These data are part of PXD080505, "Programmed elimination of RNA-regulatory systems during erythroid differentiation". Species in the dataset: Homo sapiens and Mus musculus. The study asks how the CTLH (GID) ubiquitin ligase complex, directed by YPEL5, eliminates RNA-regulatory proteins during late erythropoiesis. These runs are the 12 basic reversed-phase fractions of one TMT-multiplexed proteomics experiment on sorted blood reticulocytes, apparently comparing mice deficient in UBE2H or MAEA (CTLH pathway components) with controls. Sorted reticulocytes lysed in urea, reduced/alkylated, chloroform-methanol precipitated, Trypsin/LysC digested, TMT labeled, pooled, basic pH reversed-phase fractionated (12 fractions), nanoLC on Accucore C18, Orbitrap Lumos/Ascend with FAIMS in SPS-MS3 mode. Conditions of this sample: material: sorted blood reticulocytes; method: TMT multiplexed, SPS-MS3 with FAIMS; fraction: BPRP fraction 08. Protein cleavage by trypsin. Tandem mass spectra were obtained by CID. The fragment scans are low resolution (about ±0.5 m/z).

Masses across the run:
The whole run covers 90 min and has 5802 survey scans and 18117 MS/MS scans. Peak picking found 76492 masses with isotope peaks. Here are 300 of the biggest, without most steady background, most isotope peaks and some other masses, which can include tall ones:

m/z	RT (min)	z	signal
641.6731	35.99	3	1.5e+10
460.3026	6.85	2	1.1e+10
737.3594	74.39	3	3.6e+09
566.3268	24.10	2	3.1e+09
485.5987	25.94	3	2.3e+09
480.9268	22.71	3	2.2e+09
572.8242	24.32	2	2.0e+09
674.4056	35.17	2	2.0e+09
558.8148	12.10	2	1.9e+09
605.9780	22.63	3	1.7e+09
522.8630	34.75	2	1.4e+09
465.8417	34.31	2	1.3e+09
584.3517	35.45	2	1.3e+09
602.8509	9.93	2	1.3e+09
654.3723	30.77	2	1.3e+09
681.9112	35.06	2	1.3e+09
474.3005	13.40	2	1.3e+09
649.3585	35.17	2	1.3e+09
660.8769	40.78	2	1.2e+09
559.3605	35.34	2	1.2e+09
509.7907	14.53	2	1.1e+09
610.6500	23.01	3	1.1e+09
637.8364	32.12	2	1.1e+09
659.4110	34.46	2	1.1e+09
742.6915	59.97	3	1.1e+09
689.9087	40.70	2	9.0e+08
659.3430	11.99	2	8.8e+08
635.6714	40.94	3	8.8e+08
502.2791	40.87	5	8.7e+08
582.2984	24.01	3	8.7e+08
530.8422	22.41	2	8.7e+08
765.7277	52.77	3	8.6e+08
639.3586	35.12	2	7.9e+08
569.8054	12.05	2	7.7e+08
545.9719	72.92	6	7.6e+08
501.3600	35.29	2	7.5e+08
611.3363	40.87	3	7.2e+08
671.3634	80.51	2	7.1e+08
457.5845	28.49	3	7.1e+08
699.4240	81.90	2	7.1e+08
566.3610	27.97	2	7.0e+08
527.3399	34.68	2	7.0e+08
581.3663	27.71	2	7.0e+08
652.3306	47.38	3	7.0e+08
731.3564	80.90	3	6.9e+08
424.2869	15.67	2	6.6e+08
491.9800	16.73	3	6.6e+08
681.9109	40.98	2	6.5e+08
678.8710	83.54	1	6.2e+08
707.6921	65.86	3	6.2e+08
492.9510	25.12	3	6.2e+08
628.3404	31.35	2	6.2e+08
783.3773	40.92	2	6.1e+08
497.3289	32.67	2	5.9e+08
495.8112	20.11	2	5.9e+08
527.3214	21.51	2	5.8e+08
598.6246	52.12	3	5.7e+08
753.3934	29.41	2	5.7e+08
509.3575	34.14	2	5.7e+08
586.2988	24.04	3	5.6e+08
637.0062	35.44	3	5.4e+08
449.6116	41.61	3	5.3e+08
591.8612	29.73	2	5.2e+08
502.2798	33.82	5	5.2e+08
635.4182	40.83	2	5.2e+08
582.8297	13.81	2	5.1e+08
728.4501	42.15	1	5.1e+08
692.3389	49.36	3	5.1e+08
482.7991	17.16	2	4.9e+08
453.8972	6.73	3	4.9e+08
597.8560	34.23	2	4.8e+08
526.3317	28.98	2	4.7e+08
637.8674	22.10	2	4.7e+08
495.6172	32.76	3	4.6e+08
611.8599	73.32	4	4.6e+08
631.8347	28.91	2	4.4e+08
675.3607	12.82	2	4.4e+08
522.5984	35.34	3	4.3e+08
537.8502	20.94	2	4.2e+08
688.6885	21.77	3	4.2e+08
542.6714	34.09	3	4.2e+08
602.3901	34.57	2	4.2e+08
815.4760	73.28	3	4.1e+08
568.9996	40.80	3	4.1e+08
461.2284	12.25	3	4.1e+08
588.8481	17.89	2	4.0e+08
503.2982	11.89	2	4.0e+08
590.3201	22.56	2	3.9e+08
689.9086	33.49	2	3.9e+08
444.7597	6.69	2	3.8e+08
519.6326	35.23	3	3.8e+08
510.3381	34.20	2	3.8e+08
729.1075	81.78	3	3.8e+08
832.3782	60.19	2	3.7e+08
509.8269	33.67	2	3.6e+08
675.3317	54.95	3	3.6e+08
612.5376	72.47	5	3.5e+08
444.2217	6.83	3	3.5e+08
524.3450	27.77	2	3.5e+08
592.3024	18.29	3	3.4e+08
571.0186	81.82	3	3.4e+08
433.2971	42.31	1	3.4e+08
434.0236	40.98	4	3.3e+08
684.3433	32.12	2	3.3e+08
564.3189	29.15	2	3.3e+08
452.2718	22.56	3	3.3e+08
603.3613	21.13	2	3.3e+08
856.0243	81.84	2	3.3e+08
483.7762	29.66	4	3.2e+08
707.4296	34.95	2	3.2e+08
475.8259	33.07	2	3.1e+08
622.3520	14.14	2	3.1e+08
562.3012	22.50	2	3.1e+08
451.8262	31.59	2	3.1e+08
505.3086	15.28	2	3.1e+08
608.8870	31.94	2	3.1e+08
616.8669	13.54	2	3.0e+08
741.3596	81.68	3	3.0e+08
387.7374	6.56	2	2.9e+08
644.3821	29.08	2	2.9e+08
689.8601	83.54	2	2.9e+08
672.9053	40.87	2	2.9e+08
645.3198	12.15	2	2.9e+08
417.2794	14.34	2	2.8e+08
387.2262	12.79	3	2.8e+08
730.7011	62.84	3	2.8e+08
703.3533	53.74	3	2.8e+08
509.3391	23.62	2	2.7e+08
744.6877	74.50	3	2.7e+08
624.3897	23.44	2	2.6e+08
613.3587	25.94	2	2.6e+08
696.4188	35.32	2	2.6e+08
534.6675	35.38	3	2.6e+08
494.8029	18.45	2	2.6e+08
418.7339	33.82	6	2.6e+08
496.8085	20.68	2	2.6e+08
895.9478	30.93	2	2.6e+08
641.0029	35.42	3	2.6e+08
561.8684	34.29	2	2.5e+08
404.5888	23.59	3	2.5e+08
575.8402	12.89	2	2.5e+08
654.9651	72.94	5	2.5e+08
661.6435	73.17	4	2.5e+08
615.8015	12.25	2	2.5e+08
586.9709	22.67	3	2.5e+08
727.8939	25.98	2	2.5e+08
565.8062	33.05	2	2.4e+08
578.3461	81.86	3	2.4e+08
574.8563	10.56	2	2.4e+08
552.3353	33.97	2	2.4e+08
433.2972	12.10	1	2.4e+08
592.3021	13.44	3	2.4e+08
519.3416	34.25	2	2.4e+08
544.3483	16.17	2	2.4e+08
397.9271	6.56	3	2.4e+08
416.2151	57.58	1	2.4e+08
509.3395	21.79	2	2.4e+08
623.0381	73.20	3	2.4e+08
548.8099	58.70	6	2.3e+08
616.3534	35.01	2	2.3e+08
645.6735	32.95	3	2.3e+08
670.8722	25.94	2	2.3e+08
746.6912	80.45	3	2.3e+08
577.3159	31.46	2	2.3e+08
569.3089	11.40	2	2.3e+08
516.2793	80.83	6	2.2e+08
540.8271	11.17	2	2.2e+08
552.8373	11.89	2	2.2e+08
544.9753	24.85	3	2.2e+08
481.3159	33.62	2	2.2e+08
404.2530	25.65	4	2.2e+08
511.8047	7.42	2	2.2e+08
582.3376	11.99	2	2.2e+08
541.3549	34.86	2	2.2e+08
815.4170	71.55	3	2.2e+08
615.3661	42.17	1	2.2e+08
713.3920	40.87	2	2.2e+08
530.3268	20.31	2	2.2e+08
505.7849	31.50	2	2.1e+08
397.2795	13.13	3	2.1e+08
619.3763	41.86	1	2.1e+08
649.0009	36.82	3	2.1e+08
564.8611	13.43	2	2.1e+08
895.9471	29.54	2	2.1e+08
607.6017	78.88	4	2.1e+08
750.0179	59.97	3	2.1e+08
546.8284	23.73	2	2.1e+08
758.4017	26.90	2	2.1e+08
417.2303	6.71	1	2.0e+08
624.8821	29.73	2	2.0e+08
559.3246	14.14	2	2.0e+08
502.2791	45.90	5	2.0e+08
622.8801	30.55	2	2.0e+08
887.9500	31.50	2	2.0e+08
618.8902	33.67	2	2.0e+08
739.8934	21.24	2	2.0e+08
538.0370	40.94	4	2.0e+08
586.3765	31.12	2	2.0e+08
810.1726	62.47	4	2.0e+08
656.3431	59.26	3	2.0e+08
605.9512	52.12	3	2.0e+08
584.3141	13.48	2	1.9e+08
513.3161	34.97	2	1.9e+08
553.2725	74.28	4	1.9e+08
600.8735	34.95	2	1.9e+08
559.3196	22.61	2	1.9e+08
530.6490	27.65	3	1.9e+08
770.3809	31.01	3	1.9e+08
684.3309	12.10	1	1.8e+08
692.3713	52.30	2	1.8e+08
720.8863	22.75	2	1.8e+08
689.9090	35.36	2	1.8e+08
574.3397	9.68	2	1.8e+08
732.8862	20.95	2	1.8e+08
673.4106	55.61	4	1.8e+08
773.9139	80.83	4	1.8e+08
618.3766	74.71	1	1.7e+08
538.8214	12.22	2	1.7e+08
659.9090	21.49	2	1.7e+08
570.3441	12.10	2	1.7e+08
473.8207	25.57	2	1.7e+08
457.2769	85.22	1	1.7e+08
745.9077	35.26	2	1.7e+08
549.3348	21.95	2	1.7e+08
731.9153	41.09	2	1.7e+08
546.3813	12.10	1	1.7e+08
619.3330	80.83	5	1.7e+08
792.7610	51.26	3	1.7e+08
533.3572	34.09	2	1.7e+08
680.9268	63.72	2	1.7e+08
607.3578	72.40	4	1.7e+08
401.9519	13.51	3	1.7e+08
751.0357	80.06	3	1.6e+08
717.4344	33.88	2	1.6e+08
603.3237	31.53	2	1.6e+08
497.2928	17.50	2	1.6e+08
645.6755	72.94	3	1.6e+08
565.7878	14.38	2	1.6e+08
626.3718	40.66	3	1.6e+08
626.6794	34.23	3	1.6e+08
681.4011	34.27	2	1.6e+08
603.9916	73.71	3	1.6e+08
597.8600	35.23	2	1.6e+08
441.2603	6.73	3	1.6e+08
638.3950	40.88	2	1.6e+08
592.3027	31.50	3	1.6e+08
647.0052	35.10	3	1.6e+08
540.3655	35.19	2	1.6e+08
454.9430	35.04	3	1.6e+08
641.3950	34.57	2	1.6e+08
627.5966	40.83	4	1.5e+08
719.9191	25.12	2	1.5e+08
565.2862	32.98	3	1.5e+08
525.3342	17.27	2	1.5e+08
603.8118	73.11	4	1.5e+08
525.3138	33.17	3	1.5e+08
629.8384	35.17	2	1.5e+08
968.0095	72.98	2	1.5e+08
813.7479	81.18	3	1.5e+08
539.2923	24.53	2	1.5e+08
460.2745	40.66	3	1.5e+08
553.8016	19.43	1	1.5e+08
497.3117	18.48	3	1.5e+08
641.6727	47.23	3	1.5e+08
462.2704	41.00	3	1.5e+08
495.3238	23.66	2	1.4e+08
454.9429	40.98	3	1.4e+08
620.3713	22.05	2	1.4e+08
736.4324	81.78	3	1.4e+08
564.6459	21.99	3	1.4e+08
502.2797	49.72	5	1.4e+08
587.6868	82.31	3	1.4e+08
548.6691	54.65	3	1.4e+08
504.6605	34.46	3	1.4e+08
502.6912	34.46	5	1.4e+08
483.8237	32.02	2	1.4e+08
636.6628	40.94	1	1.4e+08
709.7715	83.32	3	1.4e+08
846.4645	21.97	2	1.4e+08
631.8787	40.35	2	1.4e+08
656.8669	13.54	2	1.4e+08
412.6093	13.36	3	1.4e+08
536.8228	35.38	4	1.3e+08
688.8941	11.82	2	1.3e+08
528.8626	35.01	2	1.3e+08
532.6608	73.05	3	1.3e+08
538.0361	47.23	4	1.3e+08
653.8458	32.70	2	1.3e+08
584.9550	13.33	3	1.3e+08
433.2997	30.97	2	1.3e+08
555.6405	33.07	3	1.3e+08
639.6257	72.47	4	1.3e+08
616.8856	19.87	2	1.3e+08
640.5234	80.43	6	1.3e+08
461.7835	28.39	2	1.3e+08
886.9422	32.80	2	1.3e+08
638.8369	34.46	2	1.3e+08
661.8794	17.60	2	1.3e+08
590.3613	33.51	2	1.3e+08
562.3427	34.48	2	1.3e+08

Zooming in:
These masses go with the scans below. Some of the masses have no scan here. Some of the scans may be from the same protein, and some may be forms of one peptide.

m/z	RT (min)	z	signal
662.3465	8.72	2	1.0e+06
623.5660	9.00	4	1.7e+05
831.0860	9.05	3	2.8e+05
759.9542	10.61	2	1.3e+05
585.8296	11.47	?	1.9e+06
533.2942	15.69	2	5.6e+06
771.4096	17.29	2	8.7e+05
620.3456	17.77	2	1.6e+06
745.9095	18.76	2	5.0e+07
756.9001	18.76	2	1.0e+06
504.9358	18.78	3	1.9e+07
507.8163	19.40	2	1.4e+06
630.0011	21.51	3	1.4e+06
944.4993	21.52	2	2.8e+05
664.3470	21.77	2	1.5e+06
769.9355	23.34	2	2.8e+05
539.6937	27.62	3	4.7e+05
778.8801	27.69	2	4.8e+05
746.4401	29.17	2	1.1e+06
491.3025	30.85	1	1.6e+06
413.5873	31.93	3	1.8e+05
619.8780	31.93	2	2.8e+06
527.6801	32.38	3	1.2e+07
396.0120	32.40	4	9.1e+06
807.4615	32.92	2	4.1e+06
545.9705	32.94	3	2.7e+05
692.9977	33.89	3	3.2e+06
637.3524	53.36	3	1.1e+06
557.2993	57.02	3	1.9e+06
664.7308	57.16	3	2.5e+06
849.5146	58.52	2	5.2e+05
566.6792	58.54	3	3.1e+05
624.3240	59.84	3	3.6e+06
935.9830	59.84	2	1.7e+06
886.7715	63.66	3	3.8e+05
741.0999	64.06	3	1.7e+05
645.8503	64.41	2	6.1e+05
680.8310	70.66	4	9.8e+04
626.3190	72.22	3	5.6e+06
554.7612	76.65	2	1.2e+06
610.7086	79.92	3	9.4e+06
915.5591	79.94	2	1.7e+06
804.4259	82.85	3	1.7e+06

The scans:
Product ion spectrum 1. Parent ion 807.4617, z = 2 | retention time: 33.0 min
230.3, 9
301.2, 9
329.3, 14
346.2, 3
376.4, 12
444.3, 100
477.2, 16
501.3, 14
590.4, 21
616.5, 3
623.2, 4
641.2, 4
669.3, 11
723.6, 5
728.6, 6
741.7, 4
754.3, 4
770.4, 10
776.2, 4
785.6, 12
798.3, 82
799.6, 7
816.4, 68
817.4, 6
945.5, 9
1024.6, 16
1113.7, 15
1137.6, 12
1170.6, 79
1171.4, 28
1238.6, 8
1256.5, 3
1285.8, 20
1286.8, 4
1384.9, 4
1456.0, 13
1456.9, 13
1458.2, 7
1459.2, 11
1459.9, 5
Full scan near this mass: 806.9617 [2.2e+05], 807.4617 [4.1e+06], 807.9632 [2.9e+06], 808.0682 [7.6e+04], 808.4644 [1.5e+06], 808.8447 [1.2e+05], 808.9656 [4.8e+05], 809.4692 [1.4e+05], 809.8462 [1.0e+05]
Ranking:
1. [TMT6plex]-VDGPAEPELTK[TMT6plex] 99%
Marked peaks: [(301.2, "a1"), (329.3, "b1"), (376.4, "y1"), (444.3, "b2"), (477.2, "y2"), (501.3, "b3"), (590.4, "y3"), (669.3, "b5"), (770.4, "a6"), (816.4, "y5"), (817.4, "y5 isotope"), (945.5, "y6"), (1024.6, "b8"), (1113.7, "y8"), (1137.6, "b9"), (1170.6, "y9"), (1238.6, "b10"), (1285.8, "y10"), (1286.8, "y10 isotope")]

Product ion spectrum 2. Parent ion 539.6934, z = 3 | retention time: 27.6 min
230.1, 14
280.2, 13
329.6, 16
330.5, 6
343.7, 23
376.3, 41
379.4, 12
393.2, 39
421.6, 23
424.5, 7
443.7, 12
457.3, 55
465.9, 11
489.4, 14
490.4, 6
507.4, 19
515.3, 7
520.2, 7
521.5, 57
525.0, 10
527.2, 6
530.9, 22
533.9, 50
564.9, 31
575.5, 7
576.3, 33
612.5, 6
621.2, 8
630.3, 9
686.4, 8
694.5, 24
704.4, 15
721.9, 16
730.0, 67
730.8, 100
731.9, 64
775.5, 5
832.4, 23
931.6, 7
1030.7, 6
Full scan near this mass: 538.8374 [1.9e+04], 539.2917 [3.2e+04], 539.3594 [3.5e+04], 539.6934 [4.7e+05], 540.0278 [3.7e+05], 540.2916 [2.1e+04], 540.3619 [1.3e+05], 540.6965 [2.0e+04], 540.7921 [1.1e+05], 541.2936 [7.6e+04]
Ranking:
1. [TMT6plex]-K[TMT6plex]VVGAQSLK[TMT6plex] 99%
Marked peaks: [(343.7, "b2++ or y4-H2O++"), (376.3, "y1"), (379.4, "y5-H2O++"), (393.2, "b3++"), (421.6, "b4++"), (457.3, "b5++"), (489.4, "y2"), (490.4, "y2 isotope"), (521.5, "b6++"), (533.9, "precursor-H2O+++"), (564.9, "b7++"), (576.3, "y3"), (612.5, "b8-H2O++"), (621.2, "b8++"), (686.4, "b2"), (704.4, "y4"), (775.5, "y5"), (832.4, "y6"), (931.6, "y7"), (1030.7, "y8")]

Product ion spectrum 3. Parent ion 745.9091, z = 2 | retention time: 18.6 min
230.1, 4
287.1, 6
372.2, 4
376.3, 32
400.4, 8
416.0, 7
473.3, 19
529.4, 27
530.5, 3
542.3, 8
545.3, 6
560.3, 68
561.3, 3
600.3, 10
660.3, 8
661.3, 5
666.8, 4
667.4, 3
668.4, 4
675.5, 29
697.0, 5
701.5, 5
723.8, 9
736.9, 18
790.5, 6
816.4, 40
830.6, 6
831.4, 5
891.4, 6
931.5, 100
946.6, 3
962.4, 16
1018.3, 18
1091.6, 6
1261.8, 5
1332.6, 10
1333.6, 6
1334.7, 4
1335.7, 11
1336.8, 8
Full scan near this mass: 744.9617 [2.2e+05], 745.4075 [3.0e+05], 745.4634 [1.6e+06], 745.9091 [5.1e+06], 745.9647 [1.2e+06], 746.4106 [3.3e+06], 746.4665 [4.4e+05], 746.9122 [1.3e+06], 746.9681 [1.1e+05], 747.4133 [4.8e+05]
Ranking:
1. [TMT6plex]-GLEATDDSPK[TMT6plex] 99%
Marked peaks: [(287.1, "b1"), (372.2, "a2"), (376.3, "y1"), (400.4, "b2"), (473.3, "y2"), (529.4, "b3"), (530.5, "b3 isotope"), (542.3, "y3-H2O"), (560.3, "y3"), (561.3, "y3 isotope"), (600.3, "b4"), (675.5, "y4"), (701.5, "b5"), (736.9, "precursor-H2O++"), (790.5, "y5"), (816.4, "b6"), (891.4, "y6"), (931.5, "b7"), (962.4, "y7"), (1018.3, "b8"), (1091.6, "y8")]

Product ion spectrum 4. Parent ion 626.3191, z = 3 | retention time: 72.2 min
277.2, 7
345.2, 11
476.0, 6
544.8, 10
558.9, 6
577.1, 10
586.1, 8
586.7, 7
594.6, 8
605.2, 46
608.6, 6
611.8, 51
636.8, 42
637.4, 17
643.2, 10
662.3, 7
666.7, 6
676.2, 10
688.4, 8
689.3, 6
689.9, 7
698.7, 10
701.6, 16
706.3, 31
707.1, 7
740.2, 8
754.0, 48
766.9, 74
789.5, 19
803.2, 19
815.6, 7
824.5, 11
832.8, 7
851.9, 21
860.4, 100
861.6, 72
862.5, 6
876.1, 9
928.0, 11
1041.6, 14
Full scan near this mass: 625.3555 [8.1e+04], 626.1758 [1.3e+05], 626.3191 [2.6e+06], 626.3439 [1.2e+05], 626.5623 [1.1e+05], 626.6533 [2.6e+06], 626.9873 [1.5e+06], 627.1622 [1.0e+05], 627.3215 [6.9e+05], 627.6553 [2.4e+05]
Ranking: unknown

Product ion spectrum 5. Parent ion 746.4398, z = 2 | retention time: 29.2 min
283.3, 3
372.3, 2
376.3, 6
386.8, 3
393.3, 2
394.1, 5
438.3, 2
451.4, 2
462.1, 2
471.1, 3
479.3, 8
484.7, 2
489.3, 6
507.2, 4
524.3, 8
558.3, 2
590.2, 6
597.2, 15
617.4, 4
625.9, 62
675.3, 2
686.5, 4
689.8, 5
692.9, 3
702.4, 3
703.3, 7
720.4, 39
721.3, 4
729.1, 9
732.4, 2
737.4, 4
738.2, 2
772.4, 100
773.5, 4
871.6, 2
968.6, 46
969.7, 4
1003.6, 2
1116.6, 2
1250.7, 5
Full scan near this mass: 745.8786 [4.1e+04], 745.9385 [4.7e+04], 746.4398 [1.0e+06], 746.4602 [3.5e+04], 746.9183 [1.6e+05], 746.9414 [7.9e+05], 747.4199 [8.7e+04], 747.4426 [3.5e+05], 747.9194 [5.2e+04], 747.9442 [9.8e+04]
Ranking:
1. IQGPQPVPGEIK[TMT6plex] 99%
Marked peaks: [(376.3, "y1"), (489.3, "y2"), (507.2, "b5-NH3"), (524.3, "b5"), (597.2, "y9++"), (625.9, "y10++"), (675.3, "y4"), (689.8, "y11++"), (702.4, "b7-H2O"), (720.4, "b7"), (721.3, "b7 isotope"), (737.4, "precursor-H2O++"), (772.4, "y5"), (773.5, "y5 isotope"), (871.6, "y6"), (968.6, "y7"), (969.7, "y7 isotope"), (1003.6, "b10"), (1116.6, "b11"), (1250.7, "y10")]

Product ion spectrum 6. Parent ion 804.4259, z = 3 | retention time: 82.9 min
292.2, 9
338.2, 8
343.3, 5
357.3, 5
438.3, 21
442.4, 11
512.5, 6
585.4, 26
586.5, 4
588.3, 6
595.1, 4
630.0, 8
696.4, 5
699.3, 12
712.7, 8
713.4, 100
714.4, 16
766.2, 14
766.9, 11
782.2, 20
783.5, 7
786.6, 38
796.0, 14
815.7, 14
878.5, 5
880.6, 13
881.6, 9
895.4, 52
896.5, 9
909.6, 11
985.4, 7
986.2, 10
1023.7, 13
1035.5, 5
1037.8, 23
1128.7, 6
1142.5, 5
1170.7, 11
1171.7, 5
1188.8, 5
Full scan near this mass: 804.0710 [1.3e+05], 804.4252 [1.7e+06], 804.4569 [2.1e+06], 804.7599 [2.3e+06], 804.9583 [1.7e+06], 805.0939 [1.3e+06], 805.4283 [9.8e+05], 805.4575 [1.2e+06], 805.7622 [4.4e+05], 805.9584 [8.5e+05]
Ranking:
1. [TMT6plex]-LVPLLDTGDIIIDGGNSEYR + a sodium ion in place of a proton (+21.982 Da) (site open) 40%
Marked peaks: [(338.2, "y2"), (343.3, "b1"), (442.4, "b2"), (630.0, "y11++"), (766.2, "y14++"), (782.2, "y7"), (815.7, "b13++"), (880.6, "b6 or y16++"), (985.4, "y18++"), (1037.8, "b18++")]

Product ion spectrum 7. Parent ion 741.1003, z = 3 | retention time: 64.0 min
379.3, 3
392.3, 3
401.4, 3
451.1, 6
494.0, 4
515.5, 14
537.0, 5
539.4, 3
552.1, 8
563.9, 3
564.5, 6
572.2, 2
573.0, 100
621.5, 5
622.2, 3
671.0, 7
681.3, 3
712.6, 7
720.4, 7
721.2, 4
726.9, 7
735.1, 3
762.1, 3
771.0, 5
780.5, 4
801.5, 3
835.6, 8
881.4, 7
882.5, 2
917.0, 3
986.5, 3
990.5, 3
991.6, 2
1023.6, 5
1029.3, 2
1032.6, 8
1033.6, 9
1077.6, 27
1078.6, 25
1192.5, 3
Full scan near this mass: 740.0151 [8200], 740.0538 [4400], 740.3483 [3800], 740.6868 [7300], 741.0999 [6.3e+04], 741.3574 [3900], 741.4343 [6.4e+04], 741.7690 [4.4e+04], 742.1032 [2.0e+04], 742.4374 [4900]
Ranking:
1. [TMT6plex]-K[TMT6plex]LTVEDPVTVEYITR 99%
Marked peaks: [(401.4, "b3++"), (515.5, "b5++"), (539.4, "y9++"), (552.1, "y4"), (573.0, "b6++"), (621.5, "b7++"), (671.0, "b8++"), (681.3, "y5"), (771.0, "b10++"), (780.5, "y6"), (801.5, "b3"), (835.6, "b11++"), (881.4, "y7"), (917.0, "b12++"), (1077.6, "y9"), (1192.5, "y10")]

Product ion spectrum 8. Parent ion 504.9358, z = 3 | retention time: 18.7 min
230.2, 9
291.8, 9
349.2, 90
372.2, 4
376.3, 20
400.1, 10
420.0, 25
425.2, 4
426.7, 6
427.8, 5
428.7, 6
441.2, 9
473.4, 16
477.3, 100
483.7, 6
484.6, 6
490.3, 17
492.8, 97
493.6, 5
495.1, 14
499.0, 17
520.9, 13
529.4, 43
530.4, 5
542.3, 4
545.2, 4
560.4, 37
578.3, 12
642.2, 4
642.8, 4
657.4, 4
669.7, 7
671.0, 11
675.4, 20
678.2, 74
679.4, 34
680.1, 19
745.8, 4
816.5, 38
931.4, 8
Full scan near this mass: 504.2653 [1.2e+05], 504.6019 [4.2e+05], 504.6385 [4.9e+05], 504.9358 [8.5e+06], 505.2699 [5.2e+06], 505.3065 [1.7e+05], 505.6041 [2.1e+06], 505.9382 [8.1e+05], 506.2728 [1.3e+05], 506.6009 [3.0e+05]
Relative to scan 3, this peptide measures about 21.98 Da heavier. Shared peaks include scan 3's b3, b6, y1, y2 and y3.
Ranking:
1. [TMT6plex]-GLEATDDSPK[TMT6plex] + a sodium ion in place of a proton (+21.982 Da) (site open) 90%
Marked peaks: [(349.2, "y4++"), (376.3, "y1"), (473.4, "y2"), (477.3, "b7++"), (492.8, "y7++"), (499.0, "precursor-H2O+++"), (520.9, "b8++"), (529.4, "b3"), (530.4, "b3 isotope"), (542.3, "y3-H2O"), (560.4, "y3"), (816.5, "b6")]

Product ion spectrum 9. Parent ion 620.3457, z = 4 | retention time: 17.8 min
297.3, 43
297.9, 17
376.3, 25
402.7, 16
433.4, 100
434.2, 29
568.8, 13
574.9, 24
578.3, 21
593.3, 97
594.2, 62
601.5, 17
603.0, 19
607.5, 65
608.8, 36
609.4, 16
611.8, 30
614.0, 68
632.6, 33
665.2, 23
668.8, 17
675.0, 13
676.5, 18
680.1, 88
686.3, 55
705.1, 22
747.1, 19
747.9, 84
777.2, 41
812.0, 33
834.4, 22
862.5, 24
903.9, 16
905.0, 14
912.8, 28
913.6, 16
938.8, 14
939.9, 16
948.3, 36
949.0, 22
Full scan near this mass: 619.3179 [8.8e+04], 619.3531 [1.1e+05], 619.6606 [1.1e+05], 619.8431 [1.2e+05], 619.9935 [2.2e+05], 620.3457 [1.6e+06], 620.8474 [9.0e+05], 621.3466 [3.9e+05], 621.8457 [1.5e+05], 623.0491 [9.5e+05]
Ranking: no reliable match

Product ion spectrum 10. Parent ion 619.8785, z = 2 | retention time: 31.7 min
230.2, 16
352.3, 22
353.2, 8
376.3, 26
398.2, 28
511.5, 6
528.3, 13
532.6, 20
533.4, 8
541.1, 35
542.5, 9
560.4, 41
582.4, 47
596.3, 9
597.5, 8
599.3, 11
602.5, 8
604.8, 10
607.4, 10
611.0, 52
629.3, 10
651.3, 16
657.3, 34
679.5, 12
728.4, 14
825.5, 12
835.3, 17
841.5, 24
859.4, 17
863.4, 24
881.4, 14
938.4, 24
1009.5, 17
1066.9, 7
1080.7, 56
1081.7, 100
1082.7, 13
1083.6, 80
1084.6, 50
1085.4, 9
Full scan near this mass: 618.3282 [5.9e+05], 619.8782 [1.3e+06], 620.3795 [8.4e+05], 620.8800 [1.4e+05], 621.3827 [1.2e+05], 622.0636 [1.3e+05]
Ranking:
1. [TMT6plex]-ALNEALK[TMT6plex] with a sodium ion in place of a proton (+21.982 Da); the site is not settled 90%
Marked peaks: [(376.3, "y1"), (511.5, "b3-NH3"), (528.3, "b3"), (560.4, "y3"), (611.0, "precursor-H2O++"), (651.3, "a4"), (679.5, "b4"), (825.5, "y5"), (863.4, "b6"), (938.4, "y6")]

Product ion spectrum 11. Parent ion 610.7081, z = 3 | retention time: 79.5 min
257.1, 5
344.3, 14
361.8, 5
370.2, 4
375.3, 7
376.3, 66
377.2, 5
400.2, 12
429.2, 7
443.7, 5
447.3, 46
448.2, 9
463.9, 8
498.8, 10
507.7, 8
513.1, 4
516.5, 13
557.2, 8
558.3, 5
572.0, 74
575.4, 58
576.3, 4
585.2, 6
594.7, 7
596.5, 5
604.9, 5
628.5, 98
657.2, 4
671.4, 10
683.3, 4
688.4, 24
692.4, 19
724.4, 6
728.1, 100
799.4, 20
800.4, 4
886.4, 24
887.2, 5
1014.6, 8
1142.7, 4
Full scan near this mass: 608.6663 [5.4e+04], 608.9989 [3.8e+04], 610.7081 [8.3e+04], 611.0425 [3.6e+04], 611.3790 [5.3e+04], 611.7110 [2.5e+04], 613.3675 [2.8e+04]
Ranking:
1. [TMT6plex]-IIETLSQQLQAK[TMT6plex] 99%
Marked peaks: [(376.3, "y1"), (377.2, "y1 isotope"), (400.2, "b5++"), (429.2, "y2-H2O"), (443.7, "b6++"), (447.3, "y2"), (448.2, "y2 isotope"), (498.8, "b7-H2O++"), (516.5, "y7++"), (572.0, "b8++"), (575.4, "y3"), (576.3, "y3 isotope"), (585.2, "b3"), (628.5, "b9++"), (671.4, "y4-NH3"), (683.3, "b10-H2O++"), (688.4, "y4"), (692.4, "b10++"), (728.1, "b11++"), (799.4, "b5 or y5-NH3"), (886.4, "b6"), (887.2, "b6 isotope"), (1014.6, "b7"), (1142.7, "b8")]

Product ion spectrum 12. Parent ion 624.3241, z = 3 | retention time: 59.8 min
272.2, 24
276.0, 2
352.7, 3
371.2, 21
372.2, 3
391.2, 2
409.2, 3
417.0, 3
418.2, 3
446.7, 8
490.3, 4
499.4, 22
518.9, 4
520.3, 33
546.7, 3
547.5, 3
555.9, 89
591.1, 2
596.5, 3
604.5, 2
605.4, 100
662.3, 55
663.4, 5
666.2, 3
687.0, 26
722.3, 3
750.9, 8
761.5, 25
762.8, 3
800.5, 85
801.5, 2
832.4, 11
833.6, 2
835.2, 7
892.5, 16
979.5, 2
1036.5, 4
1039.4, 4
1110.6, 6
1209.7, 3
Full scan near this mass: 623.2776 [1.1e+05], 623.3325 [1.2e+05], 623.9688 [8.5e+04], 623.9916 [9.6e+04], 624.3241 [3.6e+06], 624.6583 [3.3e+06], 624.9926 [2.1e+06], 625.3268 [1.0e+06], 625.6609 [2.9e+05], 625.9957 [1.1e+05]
Ranking:
1. [TMT6plex]-DM[Oxidation]ETIGFAVYQVPR 99%
Marked peaks: [(272.2, "y2"), (371.2, "y3"), (372.2, "y3 isotope"), (490.3, "y8++"), (499.4, "y4"), (518.9, "y9++"), (520.3, "b7++"), (546.7, "b8-H2O++"), (555.9, "b8++"), (605.4, "b9++"), (662.3, "y5"), (663.4, "y5 isotope"), (687.0, "b10++"), (722.3, "b4"), (750.9, "b11++"), (761.5, "y6"), (800.5, "b12++"), (832.4, "y7"), (833.6, "y7 isotope"), (892.5, "b6"), (979.5, "y8"), (1036.5, "y9"), (1039.4, "b7"), (1110.6, "b8"), (1209.7, "b9")]

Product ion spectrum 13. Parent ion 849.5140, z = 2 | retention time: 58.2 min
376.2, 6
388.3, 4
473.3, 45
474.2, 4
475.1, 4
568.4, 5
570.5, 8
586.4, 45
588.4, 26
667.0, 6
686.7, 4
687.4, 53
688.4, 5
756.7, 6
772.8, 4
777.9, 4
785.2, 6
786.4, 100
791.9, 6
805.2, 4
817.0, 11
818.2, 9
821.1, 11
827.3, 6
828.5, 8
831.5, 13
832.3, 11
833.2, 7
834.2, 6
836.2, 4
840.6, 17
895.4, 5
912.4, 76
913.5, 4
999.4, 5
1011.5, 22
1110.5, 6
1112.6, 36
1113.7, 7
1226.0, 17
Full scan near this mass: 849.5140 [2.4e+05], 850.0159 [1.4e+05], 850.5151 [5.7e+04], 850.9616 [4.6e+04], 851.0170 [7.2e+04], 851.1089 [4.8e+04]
Ranking:
1. [TMT6plex]-SASLVVPNDIPK[TMT6plex] 99%
Marked peaks: [(376.2, "y1"), (388.3, "b2"), (473.3, "y2"), (474.2, "y2 isotope"), (475.1, "b3"), (568.4, "y3-H2O"), (586.4, "y3"), (588.4, "b4"), (687.4, "b5"), (688.4, "b5 isotope"), (786.4, "b6"), (840.6, "precursor-H2O++"), (895.4, "y6-NH3"), (912.4, "y6"), (913.5, "y6 isotope"), (1011.5, "y7"), (1110.5, "y8"), (1112.6, "b9"), (1113.7, "b9 isotope")]

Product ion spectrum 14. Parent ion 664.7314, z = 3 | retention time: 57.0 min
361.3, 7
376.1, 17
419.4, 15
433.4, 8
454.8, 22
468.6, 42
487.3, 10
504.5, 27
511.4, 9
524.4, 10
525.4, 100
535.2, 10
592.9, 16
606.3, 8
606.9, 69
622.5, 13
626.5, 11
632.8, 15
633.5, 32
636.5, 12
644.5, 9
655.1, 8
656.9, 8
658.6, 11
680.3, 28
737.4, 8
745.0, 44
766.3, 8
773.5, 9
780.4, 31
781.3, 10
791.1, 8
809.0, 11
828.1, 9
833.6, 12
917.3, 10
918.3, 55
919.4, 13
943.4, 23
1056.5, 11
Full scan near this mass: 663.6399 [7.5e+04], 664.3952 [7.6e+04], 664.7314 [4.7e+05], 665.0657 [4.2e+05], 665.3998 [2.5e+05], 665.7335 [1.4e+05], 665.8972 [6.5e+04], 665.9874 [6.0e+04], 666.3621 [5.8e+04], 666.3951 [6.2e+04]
Ranking:
1. [TMT6plex]-K[TMT6plex]YSVLYFEQK[TMT6plex] 99%
Marked peaks: [(376.1, "y1"), (419.4, "b3++"), (468.6, "b4++"), (487.3, "y2-NH3"), (504.5, "y2"), (525.4, "b5++"), (606.9, "b6++"), (633.5, "y3"), (680.3, "b7++"), (745.0, "b8++"), (780.4, "y4"), (781.3, "y4 isotope"), (809.0, "b9++"), (943.4, "y5"), (1056.5, "y6")]

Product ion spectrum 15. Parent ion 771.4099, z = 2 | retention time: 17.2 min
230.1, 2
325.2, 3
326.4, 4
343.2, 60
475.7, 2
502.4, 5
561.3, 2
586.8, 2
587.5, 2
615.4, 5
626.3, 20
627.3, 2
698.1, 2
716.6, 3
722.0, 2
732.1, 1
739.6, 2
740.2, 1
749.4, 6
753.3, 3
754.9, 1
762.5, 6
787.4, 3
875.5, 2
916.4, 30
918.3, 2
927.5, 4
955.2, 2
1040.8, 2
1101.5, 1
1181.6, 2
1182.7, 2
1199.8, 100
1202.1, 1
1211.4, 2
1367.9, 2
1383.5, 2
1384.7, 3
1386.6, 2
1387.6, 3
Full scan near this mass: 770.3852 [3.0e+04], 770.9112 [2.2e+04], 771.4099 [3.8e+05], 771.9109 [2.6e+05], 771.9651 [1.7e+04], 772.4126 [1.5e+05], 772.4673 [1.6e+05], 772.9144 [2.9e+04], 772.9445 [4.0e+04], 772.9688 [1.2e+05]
Ranking:
1. [TMT6plex]-TGNLTAEPADPAR 99%
Marked peaks: [(325.2, "y3-H2O"), (326.4, "y3-NH3"), (343.2, "y3"), (502.4, "b3"), (587.5, "a4"), (615.4, "b4"), (626.3, "y6"), (627.3, "y6 isotope"), (716.6, "b5"), (762.5, "precursor-H2O++"), (787.4, "b6"), (916.4, "b7"), (927.5, "y9"), (1181.6, "b10-H2O"), (1199.8, "b10"), (1211.4, "y12"), (1367.9, "b12")]

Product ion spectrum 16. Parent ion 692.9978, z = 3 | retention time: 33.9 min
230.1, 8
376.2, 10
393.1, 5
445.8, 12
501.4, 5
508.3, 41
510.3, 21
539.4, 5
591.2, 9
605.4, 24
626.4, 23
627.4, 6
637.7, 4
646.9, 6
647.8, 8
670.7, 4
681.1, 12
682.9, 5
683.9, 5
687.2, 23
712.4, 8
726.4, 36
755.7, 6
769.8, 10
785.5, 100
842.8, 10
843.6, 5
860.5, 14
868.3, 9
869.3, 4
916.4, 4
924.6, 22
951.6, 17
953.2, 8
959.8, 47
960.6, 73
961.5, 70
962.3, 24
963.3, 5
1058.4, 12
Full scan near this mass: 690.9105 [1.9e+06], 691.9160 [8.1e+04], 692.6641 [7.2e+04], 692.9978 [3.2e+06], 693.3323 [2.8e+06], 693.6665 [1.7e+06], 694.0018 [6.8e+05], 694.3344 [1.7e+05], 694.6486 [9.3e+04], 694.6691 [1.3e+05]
Ranking: no peptide assigned

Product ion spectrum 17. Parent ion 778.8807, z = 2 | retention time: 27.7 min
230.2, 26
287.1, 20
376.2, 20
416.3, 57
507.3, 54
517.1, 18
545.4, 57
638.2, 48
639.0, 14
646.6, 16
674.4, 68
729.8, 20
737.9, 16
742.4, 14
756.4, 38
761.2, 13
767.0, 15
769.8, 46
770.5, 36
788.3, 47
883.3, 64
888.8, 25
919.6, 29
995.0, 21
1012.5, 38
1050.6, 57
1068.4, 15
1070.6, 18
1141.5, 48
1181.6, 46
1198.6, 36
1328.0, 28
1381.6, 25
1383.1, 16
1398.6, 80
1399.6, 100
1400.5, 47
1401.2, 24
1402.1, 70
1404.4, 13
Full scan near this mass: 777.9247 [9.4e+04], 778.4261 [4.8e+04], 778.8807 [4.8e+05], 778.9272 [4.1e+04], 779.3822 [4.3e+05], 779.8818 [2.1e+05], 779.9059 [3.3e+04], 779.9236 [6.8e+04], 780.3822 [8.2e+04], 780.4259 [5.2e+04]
Ranking:
1. [TMT6plex]-GEEENMMMK[TMT6plex] 99%
Marked peaks: [(287.1, "b1"), (376.2, "y1"), (416.3, "b2"), (507.3, "y2"), (517.1, "a3"), (545.4, "b3"), (638.2, "y3"), (674.4, "b4"), (769.8, "precursor-H2O++"), (788.3, "b5"), (883.3, "y5"), (919.6, "b6"), (1012.5, "y6"), (1050.6, "b7"), (1141.5, "y7"), (1181.6, "b8")]

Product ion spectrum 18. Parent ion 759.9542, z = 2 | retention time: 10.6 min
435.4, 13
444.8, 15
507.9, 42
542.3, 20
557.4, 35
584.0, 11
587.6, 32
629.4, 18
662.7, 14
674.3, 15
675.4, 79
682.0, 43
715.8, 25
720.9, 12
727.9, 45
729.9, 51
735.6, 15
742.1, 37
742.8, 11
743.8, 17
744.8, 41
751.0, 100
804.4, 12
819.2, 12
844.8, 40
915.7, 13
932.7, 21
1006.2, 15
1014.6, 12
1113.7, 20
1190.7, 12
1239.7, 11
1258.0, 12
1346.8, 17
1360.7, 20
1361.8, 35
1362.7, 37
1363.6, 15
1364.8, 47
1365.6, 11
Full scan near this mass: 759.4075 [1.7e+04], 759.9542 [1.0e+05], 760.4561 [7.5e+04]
Ranking:
1. [TMT6plex]-K[TMT6plex]QEGIVGSSR 99%
Marked peaks: [(507.9, "b5++"), (587.6, "b1"), (675.4, "y7"), (715.8, "b2"), (751.0, "precursor-H2O++"), (804.4, "y8"), (844.8, "b3"), (915.7, "y9-NH3"), (932.7, "y9"), (1014.6, "b5"), (1113.7, "b6"), (1258.0, "b8")]

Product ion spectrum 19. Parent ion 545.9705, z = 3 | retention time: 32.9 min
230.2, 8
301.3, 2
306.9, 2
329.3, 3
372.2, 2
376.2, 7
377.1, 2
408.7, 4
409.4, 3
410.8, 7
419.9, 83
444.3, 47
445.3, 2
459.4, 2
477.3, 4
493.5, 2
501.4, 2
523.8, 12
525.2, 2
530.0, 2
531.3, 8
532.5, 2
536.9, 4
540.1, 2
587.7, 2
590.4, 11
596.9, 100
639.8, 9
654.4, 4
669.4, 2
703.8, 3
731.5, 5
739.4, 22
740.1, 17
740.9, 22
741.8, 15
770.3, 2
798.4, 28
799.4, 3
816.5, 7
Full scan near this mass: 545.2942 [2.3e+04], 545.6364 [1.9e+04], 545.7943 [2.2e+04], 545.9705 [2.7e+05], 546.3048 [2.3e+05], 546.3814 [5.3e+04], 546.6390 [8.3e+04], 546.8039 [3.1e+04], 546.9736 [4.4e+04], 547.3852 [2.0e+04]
Against scan 1, this peptide measures about 21.98 Da heavier. The peaks in common include scan 1's b1, b2, b3, b5, y1, y2, y3 and y5.
Ranking:
1. [TMT6plex]-VDGPAEPELTK[TMT6plex] plus a sodium ion in place of a proton (+21.982 Da), site not determined 90%
Marked peaks: [(329.3, "b1"), (376.2, "y1"), (377.1, "y1 isotope"), (408.7, "y5++"), (410.8, "b6++"), (444.3, "b2"), (445.3, "b2 isotope"), (477.3, "y2"), (501.4, "b3"), (523.8, "b8++"), (590.4, "y3"), (596.9, "y9++"), (654.4, "y10++"), (669.4, "b5"), (816.5, "y5")]

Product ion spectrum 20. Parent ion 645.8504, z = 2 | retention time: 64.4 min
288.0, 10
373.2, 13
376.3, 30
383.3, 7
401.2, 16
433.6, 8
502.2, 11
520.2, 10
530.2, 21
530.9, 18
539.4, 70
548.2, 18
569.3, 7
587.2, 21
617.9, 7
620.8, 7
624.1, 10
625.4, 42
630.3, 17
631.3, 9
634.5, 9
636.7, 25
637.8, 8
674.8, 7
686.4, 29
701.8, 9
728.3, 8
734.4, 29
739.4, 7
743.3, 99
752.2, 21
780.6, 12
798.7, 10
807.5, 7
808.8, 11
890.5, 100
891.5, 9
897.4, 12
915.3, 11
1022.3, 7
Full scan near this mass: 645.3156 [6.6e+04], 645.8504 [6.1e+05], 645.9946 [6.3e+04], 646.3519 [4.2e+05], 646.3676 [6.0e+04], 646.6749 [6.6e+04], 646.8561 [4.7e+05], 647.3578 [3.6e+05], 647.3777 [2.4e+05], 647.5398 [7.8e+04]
Ranking:
1. TEGLFGFYK[TMT6plex] 99%
Marked peaks: [(288.0, "b3"), (373.2, "a4"), (376.3, "y1"), (383.3, "b4-H2O"), (401.2, "b4"), (502.2, "y6++"), (520.2, "a5"), (530.2, "b5-H2O"), (530.9, "y7++"), (539.4, "y2"), (548.2, "b5"), (587.2, "b6-H2O"), (636.7, "precursor-H2O++"), (686.4, "y3"), (734.4, "b7-H2O"), (743.3, "y4"), (752.2, "b7"), (890.5, "y5"), (891.5, "y5 isotope"), (897.4, "b8-H2O"), (915.3, "b8")]

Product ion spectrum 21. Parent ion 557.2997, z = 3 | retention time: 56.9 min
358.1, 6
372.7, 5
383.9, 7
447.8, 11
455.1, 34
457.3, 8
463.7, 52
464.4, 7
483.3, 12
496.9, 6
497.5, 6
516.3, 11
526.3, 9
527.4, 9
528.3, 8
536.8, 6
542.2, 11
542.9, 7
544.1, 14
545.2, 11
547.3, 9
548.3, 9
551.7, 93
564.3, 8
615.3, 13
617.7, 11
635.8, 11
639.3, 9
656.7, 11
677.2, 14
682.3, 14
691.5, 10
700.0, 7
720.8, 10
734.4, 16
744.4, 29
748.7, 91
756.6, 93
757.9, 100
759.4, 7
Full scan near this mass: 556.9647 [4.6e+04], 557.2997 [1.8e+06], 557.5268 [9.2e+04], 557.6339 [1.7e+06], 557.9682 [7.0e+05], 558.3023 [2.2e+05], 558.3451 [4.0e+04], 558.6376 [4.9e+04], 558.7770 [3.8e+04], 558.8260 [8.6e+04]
Ranking: no reliable match

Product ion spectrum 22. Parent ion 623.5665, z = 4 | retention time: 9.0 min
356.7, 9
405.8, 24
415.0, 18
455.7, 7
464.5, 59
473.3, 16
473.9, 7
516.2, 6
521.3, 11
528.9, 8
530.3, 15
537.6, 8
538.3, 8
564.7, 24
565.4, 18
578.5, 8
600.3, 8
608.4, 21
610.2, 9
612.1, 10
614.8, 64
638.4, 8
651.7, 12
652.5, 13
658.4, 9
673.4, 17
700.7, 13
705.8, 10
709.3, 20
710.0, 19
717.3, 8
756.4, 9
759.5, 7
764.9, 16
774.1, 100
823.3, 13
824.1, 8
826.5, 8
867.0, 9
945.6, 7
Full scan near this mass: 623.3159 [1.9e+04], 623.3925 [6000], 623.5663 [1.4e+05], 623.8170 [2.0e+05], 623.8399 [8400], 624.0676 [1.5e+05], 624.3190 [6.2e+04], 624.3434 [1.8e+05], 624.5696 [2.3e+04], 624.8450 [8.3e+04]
Ranking:
1. [TMT6plex]-NSVQTSVEDSSSNSQHQAK[TMT6plex] 99%
Marked peaks: [(356.7, "y4++"), (464.5, "y6++"), (521.3, "y7++"), (530.3, "b3"), (578.5, "y14+++"), (608.4, "y9++"), (612.1, "y15+++"), (651.7, "y10++"), (658.4, "b4"), (673.4, "b11-H2O++"), (709.3, "y11++"), (759.5, "b5"), (774.1, "y12++"), (826.5, "b14++"), (867.0, "y14++"), (945.6, "b7")]

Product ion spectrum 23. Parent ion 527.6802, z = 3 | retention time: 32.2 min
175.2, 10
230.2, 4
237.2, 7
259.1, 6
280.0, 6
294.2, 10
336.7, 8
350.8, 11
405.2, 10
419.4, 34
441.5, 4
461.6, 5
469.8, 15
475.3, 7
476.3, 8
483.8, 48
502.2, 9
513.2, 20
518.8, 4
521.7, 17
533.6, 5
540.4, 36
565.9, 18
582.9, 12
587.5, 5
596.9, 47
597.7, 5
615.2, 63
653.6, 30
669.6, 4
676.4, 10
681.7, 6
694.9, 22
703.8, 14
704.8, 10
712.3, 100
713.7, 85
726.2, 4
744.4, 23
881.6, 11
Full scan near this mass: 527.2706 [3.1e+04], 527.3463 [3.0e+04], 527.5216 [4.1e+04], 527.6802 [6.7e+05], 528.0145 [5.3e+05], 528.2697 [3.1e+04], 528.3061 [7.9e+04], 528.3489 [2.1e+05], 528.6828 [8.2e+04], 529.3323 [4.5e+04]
Ranking:
1. [TMT6plex]-K[TMT6plex]LHELIITR 99%
Marked peaks: [(175.2, "y1"), (259.1, "y2-NH3"), (294.2, "b1++"), (350.8, "b2++"), (419.4, "b3++"), (441.5, "y7++"), (469.8, "b8+++"), (483.8, "b4++"), (502.2, "y4"), (521.7, "precursor-H2O+++"), (540.4, "b5++"), (587.5, "b1"), (596.9, "b6++"), (615.2, "y5"), (653.6, "b7++"), (694.9, "b8-H2O++"), (703.8, "b8++"), (744.4, "y6"), (881.6, "y7")]

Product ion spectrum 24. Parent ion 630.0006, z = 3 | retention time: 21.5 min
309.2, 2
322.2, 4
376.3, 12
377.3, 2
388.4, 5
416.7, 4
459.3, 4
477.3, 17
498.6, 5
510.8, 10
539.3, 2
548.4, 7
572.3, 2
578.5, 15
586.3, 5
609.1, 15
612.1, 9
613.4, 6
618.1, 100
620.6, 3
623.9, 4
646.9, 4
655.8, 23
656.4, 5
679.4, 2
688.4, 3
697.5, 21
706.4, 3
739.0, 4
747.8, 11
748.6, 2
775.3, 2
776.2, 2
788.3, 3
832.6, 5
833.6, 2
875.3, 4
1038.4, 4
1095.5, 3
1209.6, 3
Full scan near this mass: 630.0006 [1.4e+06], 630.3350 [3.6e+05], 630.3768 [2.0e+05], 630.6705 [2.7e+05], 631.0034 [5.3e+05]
Ranking:
1. [TMT6plex]-MASTPASYGNTTTK[TMT6plex] 99%
Marked peaks: [(376.3, "y1"), (377.3, "y1 isotope"), (459.3, "y2-H2O"), (477.3, "y2"), (510.8, "b8-H2O++"), (539.3, "b9-H2O++"), (548.4, "b9++"), (578.5, "y3"), (586.3, "y9++"), (646.9, "b11-H2O++"), (655.8, "b11++"), (679.4, "y4"), (697.5, "b12-H2O++"), (706.4, "b12++"), (747.8, "b13-H2O++"), (788.3, "b6"), (875.3, "b7"), (1038.4, "b8"), (1095.5, "b9"), (1209.6, "b10")]

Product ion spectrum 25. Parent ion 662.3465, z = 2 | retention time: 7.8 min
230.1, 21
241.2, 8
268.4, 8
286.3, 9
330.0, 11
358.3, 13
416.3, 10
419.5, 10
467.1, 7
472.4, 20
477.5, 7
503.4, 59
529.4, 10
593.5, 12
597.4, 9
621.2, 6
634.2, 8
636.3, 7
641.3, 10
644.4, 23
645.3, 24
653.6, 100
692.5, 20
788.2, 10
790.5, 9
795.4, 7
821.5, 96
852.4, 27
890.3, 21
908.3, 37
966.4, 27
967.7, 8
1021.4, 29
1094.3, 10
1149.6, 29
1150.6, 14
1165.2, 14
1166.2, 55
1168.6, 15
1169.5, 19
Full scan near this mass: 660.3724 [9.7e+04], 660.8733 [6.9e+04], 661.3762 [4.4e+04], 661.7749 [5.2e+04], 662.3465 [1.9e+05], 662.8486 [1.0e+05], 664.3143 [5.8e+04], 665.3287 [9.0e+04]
Ranking:
1. [TMT6plex]-QNGYESLQR 99%
Marked peaks: [(286.3, "y2-NH3"), (358.3, "b1"), (416.3, "y3"), (472.4, "b2"), (503.4, "y4"), (529.4, "b3"), (653.6, "precursor-H2O++"), (692.5, "b4"), (795.4, "y6"), (821.5, "b5"), (852.4, "y7"), (908.3, "b6"), (966.4, "y8"), (1021.4, "b7"), (1149.6, "b8"), (1150.6, "b8 isotope")]

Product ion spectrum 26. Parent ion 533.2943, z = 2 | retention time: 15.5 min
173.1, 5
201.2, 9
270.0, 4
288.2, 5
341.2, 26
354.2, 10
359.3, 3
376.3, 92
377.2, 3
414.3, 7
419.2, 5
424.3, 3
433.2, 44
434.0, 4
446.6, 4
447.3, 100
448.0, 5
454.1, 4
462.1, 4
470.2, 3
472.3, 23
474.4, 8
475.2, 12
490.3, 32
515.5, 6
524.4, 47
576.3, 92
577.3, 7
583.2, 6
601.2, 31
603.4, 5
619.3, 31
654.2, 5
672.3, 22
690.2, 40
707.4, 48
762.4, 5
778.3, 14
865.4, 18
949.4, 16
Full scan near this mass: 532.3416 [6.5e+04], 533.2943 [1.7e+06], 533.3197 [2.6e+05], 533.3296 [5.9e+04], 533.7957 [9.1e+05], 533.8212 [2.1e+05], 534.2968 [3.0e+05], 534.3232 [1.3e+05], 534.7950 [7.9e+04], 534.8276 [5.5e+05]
Ranking:
1. SLSAMEAK[TMT6plex] 99%
Marked peaks: [(173.1, "a2"), (201.2, "b2"), (270.0, "b3-H2O"), (288.2, "b3"), (341.2, "b4-H2O"), (354.2, "y4++"), (376.3, "y1"), (377.2, "y1 isotope"), (433.2, "y6++"), (447.3, "y2"), (472.3, "b5-H2O"), (490.3, "b5"), (524.4, "precursor-H2O++"), (576.3, "y3"), (577.3, "y3 isotope"), (601.2, "b6-H2O"), (619.3, "b6"), (672.3, "b7-H2O"), (690.2, "b7"), (707.4, "y4"), (778.3, "y5"), (865.4, "y6")]

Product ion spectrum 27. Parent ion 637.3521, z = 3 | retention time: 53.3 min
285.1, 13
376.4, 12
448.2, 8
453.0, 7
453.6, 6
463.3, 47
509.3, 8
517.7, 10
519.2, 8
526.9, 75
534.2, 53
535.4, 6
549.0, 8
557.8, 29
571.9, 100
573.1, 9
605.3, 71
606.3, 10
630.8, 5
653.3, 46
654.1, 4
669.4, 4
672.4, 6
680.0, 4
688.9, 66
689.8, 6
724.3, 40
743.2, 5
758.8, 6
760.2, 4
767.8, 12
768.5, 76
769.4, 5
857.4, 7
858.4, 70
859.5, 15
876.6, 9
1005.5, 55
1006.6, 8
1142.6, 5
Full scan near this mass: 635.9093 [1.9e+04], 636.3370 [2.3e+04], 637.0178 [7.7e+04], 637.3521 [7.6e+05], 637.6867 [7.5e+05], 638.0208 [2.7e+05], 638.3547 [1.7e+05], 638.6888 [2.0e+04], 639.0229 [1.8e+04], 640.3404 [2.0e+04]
Ranking:
1. [TMT6plex]-LTEVADFHYAASK[TMT6plex] 99%
Marked peaks: [(376.4, "y1"), (463.3, "y2"), (526.9, "y7++"), (534.2, "y3"), (535.4, "y3 isotope"), (571.9, "b8++"), (605.3, "y4"), (606.3, "y4 isotope"), (653.3, "b9++"), (669.4, "y10++"), (672.4, "b4"), (680.0, "b10-H2O++"), (688.9, "b10++"), (724.3, "b11++"), (767.8, "b12++"), (768.5, "y5"), (769.4, "y5 isotope"), (858.4, "b6"), (859.5, "b6 isotope"), (1005.5, "b7"), (1006.6, "b7 isotope"), (1142.6, "b8")]

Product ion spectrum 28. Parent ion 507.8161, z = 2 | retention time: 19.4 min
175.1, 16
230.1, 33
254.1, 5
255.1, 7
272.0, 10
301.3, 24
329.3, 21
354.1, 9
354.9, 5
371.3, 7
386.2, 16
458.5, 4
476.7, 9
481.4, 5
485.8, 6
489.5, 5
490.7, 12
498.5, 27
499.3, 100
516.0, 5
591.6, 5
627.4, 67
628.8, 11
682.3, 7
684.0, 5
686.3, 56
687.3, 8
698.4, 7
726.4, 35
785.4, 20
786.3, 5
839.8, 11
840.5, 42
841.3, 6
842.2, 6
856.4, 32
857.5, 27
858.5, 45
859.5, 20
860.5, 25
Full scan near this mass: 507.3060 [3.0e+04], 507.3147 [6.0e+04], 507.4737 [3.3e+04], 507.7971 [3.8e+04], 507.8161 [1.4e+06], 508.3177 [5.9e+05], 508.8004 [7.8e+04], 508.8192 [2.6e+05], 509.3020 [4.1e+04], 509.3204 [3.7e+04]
Ranking:
1. [TMT6plex]-VGLQVNR 95%
Marked peaks: [(175.1, "y1"), (301.3, "a1"), (329.3, "b1"), (371.3, "y3-NH3"), (386.2, "b2"), (481.4, "b3-H2O"), (627.4, "b4"), (686.3, "y6"), (687.3, "y6 isotope"), (698.4, "a5"), (726.4, "b5"), (840.5, "b6")]

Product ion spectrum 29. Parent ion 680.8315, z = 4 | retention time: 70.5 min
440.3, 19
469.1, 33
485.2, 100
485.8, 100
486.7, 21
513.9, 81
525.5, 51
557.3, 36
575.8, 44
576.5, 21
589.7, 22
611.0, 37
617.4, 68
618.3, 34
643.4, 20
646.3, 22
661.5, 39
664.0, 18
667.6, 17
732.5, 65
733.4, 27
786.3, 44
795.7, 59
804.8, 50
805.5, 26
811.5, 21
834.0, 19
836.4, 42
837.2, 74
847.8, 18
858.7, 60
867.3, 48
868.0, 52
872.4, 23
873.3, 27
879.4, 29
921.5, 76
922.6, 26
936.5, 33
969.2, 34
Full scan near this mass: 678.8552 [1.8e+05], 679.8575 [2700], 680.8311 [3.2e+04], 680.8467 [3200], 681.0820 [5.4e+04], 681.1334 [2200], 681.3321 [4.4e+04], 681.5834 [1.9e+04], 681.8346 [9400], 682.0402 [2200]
Ranking:
1. [TMT6plex]-NVMSAFGLTDDQVSGPPSAPTEDR 90%
Marked peaks: [(617.4, "y5"), (618.3, "y5 isotope"), (643.4, "b4-H2O"), (661.5, "b4"), (732.5, "b5"), (733.4, "b5 isotope"), (786.3, "y15++"), (804.8, "b13++"), (836.4, "y16++"), (847.8, "b14++"), (872.4, "y8"), (879.4, "b6"), (921.5, "y18++"), (936.5, "b7")]

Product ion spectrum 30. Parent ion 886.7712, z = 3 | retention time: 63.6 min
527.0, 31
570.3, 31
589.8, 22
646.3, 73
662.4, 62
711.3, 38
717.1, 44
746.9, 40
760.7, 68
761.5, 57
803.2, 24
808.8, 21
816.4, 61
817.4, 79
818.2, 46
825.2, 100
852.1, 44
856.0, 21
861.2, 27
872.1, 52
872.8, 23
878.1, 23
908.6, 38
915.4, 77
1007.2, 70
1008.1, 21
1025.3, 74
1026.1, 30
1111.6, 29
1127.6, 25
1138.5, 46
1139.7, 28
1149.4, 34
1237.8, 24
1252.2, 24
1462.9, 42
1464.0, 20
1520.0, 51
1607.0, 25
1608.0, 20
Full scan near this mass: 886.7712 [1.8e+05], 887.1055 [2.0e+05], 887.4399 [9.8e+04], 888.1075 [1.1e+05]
Ranking:
1. [TMT6plex]-MVADAVVHSGPQVLSLSENC[Carbamidomethyl]C[Carbamidomethyl]R 99%
Marked peaks: [(527.0, "b8++"), (589.8, "b10-H2O++"), (646.3, "b4"), (711.3, "b12++"), (760.7, "y13++ or b13++"), (816.4, "b6"), (817.4, "b14++"), (825.2, "y6"), (852.1, "b15-H2O++"), (861.2, "b15++"), (908.6, "b16-H2O++"), (915.4, "b7"), (1007.2, "y18++"), (1025.3, "y8"), (1026.1, "y8 isotope"), (1111.6, "a9"), (1138.5, "y9"), (1149.4, "y21++"), (1237.8, "y10"), (1462.9, "y12"), (1464.0, "y12 isotope"), (1607.0, "y14"), (1608.0, "y14 isotope")]

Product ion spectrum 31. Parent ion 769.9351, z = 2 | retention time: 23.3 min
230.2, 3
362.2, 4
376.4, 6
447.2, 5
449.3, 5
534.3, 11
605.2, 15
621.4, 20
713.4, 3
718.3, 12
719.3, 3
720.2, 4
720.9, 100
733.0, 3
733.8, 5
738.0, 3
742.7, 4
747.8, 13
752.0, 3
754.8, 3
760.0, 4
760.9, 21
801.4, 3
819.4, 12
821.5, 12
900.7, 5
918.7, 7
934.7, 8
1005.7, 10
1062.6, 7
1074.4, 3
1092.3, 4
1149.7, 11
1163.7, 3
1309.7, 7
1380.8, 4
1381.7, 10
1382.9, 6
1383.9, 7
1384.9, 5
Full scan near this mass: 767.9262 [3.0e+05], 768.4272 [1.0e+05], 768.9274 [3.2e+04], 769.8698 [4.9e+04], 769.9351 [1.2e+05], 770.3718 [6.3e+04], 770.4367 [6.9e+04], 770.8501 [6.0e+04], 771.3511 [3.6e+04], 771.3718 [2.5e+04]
Ranking:
1. [TMT6plex]-C[Carbamidomethyl]SGALTVSSAK[TMT6plex] 99%
Marked peaks: [(362.2, "a1"), (376.4, "y1"), (447.2, "y2"), (449.3, "a2"), (534.3, "b3 or y3"), (605.2, "b4"), (621.4, "y4"), (718.3, "b5"), (719.3, "b5 isotope"), (720.9, "y5"), (760.9, "precursor-H2O++"), (801.4, "b6-H2O"), (819.4, "b6"), (821.5, "y6"), (900.7, "b7-H2O"), (918.7, "b7"), (934.7, "y7"), (1005.7, "y8"), (1062.6, "y9"), (1074.4, "b9-H2O"), (1149.7, "y10"), (1163.7, "b10")]

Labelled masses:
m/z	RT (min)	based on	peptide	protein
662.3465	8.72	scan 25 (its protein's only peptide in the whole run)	[TMT6plex]-QNGYESLQR	Crlf3 (rests on one peptide)
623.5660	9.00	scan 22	[TMT6plex]-NSVQTSVEDSSSNSQHQAK[TMT6plex]	Ddx20
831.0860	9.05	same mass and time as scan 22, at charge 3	[TMT6plex]-NSVQTSVEDSSSNSQHQAK[TMT6plex]	Ddx20
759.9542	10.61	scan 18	[TMT6plex]-K[TMT6plex]QEGIVGSSR	Clcn3
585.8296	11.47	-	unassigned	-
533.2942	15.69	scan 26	SLSAMEAK[TMT6plex]	Aars1
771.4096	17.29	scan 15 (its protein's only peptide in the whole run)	[TMT6plex]-TGNLTAEPADPAR	Cdan1 (rests on one peptide)
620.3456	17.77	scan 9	unassigned	-
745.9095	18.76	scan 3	[TMT6plex]-GLEATDDSPK[TMT6plex]	Aars1
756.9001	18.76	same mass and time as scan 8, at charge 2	[TMT6plex]-GLEATDDSPK[TMT6plex] plus a sodium ion in place of a proton (+21.982 Da), site not determined	Aars1
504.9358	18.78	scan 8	[TMT6plex]-GLEATDDSPK[TMT6plex] and a sodium ion in place of a proton (+21.982 Da), position not fixed by the fragments	Aars1
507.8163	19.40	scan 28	[TMT6plex]-VGLQVNR	Slc25a21
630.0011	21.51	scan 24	[TMT6plex]-MASTPASYGNTTTK[TMT6plex]	Scfd1
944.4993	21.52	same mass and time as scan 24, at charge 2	[TMT6plex]-MASTPASYGNTTTK[TMT6plex]	Scfd1
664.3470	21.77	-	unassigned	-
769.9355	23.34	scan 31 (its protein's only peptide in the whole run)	[TMT6plex]-C[Carbamidomethyl]SGALTVSSAK[TMT6plex]	Nbas (rests on one peptide)
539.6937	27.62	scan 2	[TMT6plex]-K[TMT6plex]VVGAQSLK[TMT6plex]	Pgd
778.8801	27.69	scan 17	[TMT6plex]-GEEENMMMK[TMT6plex]	Ddx20
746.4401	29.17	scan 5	IQGPQPVPGEIK[TMT6plex]	Slc25a21
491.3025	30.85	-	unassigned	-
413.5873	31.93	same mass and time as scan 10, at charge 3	[TMT6plex]-ALNEALK[TMT6plex] and a sodium ion in place of a proton (+21.982 Da), position not fixed by the fragments	Aars1 (or a close relative)
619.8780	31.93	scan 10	[TMT6plex]-ALNEALK[TMT6plex] with a sodium ion in place of a proton (+21.982 Da) (unlocalised)	Aars1 (or a close relative)
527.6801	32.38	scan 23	[TMT6plex]-K[TMT6plex]LHELIITR	Capn1
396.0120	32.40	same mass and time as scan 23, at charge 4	[TMT6plex]-K[TMT6plex]LHELIITR	Capn1
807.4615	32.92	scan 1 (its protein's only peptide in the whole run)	[TMT6plex]-VDGPAEPELTK[TMT6plex]	Pdia2 (rests on one peptide)
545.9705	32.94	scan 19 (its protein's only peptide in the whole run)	[TMT6plex]-VDGPAEPELTK[TMT6plex] and a sodium ion in place of a proton (+21.982 Da), position not fixed by the fragments	Pdia2 (rests on one peptide)
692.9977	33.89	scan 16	unassigned	-
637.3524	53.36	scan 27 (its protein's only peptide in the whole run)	[TMT6plex]-LTEVADFHYAASK[TMT6plex]	Epg5 (rests on one peptide)
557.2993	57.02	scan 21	unassigned	-
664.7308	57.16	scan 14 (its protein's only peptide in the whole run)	[TMT6plex]-K[TMT6plex]YSVLYFEQK[TMT6plex]	Prcp (rests on one peptide)
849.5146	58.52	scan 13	[TMT6plex]-SASLVVPNDIPK[TMT6plex]	Fryl
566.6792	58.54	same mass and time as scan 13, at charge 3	[TMT6plex]-SASLVVPNDIPK[TMT6plex]	Fryl
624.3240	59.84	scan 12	[TMT6plex]-DM[Oxidation]ETIGFAVYQVPR	Capn1
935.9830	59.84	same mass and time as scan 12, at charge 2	[TMT6plex]-DM[Oxidation]ETIGFAVYQVPR	Capn1
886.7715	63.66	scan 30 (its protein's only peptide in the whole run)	[TMT6plex]-MVADAVVHSGPQVLSLSENC[Carbamidomethyl]C[Carbamidomethyl]R	Apol8 (rests on one peptide)
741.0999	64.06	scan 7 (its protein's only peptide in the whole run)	[TMT6plex]-K[TMT6plex]LTVEDPVTVEYITR	Psma8 (rests on one peptide)
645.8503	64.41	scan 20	TEGLFGFYK[TMT6plex]	Slc25a21
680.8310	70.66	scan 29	[TMT6plex]-NVMSAFGLTDDQVSGPPSAPTEDR	Tfg
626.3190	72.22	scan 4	unassigned	-
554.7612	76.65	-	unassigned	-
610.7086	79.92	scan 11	[TMT6plex]-IIETLSQQLQAK[TMT6plex]	Pfdn2
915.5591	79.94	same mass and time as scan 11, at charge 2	[TMT6plex]-IIETLSQQLQAK[TMT6plex]	Pfdn2
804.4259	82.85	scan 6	[TMT6plex]-LVPLLDTGDIIIDGGNSEYR plus a sodium ion in place of a proton (+21.982 Da), site not determined (only a guess)	Pgd, if the peptide is right

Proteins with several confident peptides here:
- Scans 3, 8, 10 and 26: 3 peptides of Alanine--tRNA ligase, cytoplasmic (Aars1, Q8BGQ7). These scans cover residues 477-486, 773-780 and 870-876 of its 968 residues. 1 of the peptides could also come from a close relative.
- Scans 5, 20 and 28: 3 peptides of Mitochondrial 2-oxodicarboxylate carrier (Slc25a21, Q8BZ09). These scans cover residues 65-73, 134-140 and 234-245 of its 298 residues.
- Scans 12 and 23: 2 peptides of Calpain-1 catalytic subunit (Capn1, O35350). These scans cover residues 437-450 and 653-661 of its 713 residues.
- Scans 17 and 22: 2 peptides of Probable ATP-dependent RNA helicase DDX20 (Ddx20, Q9JJY4). These scans cover residues 417-425 and 548-566 of its 825 residues.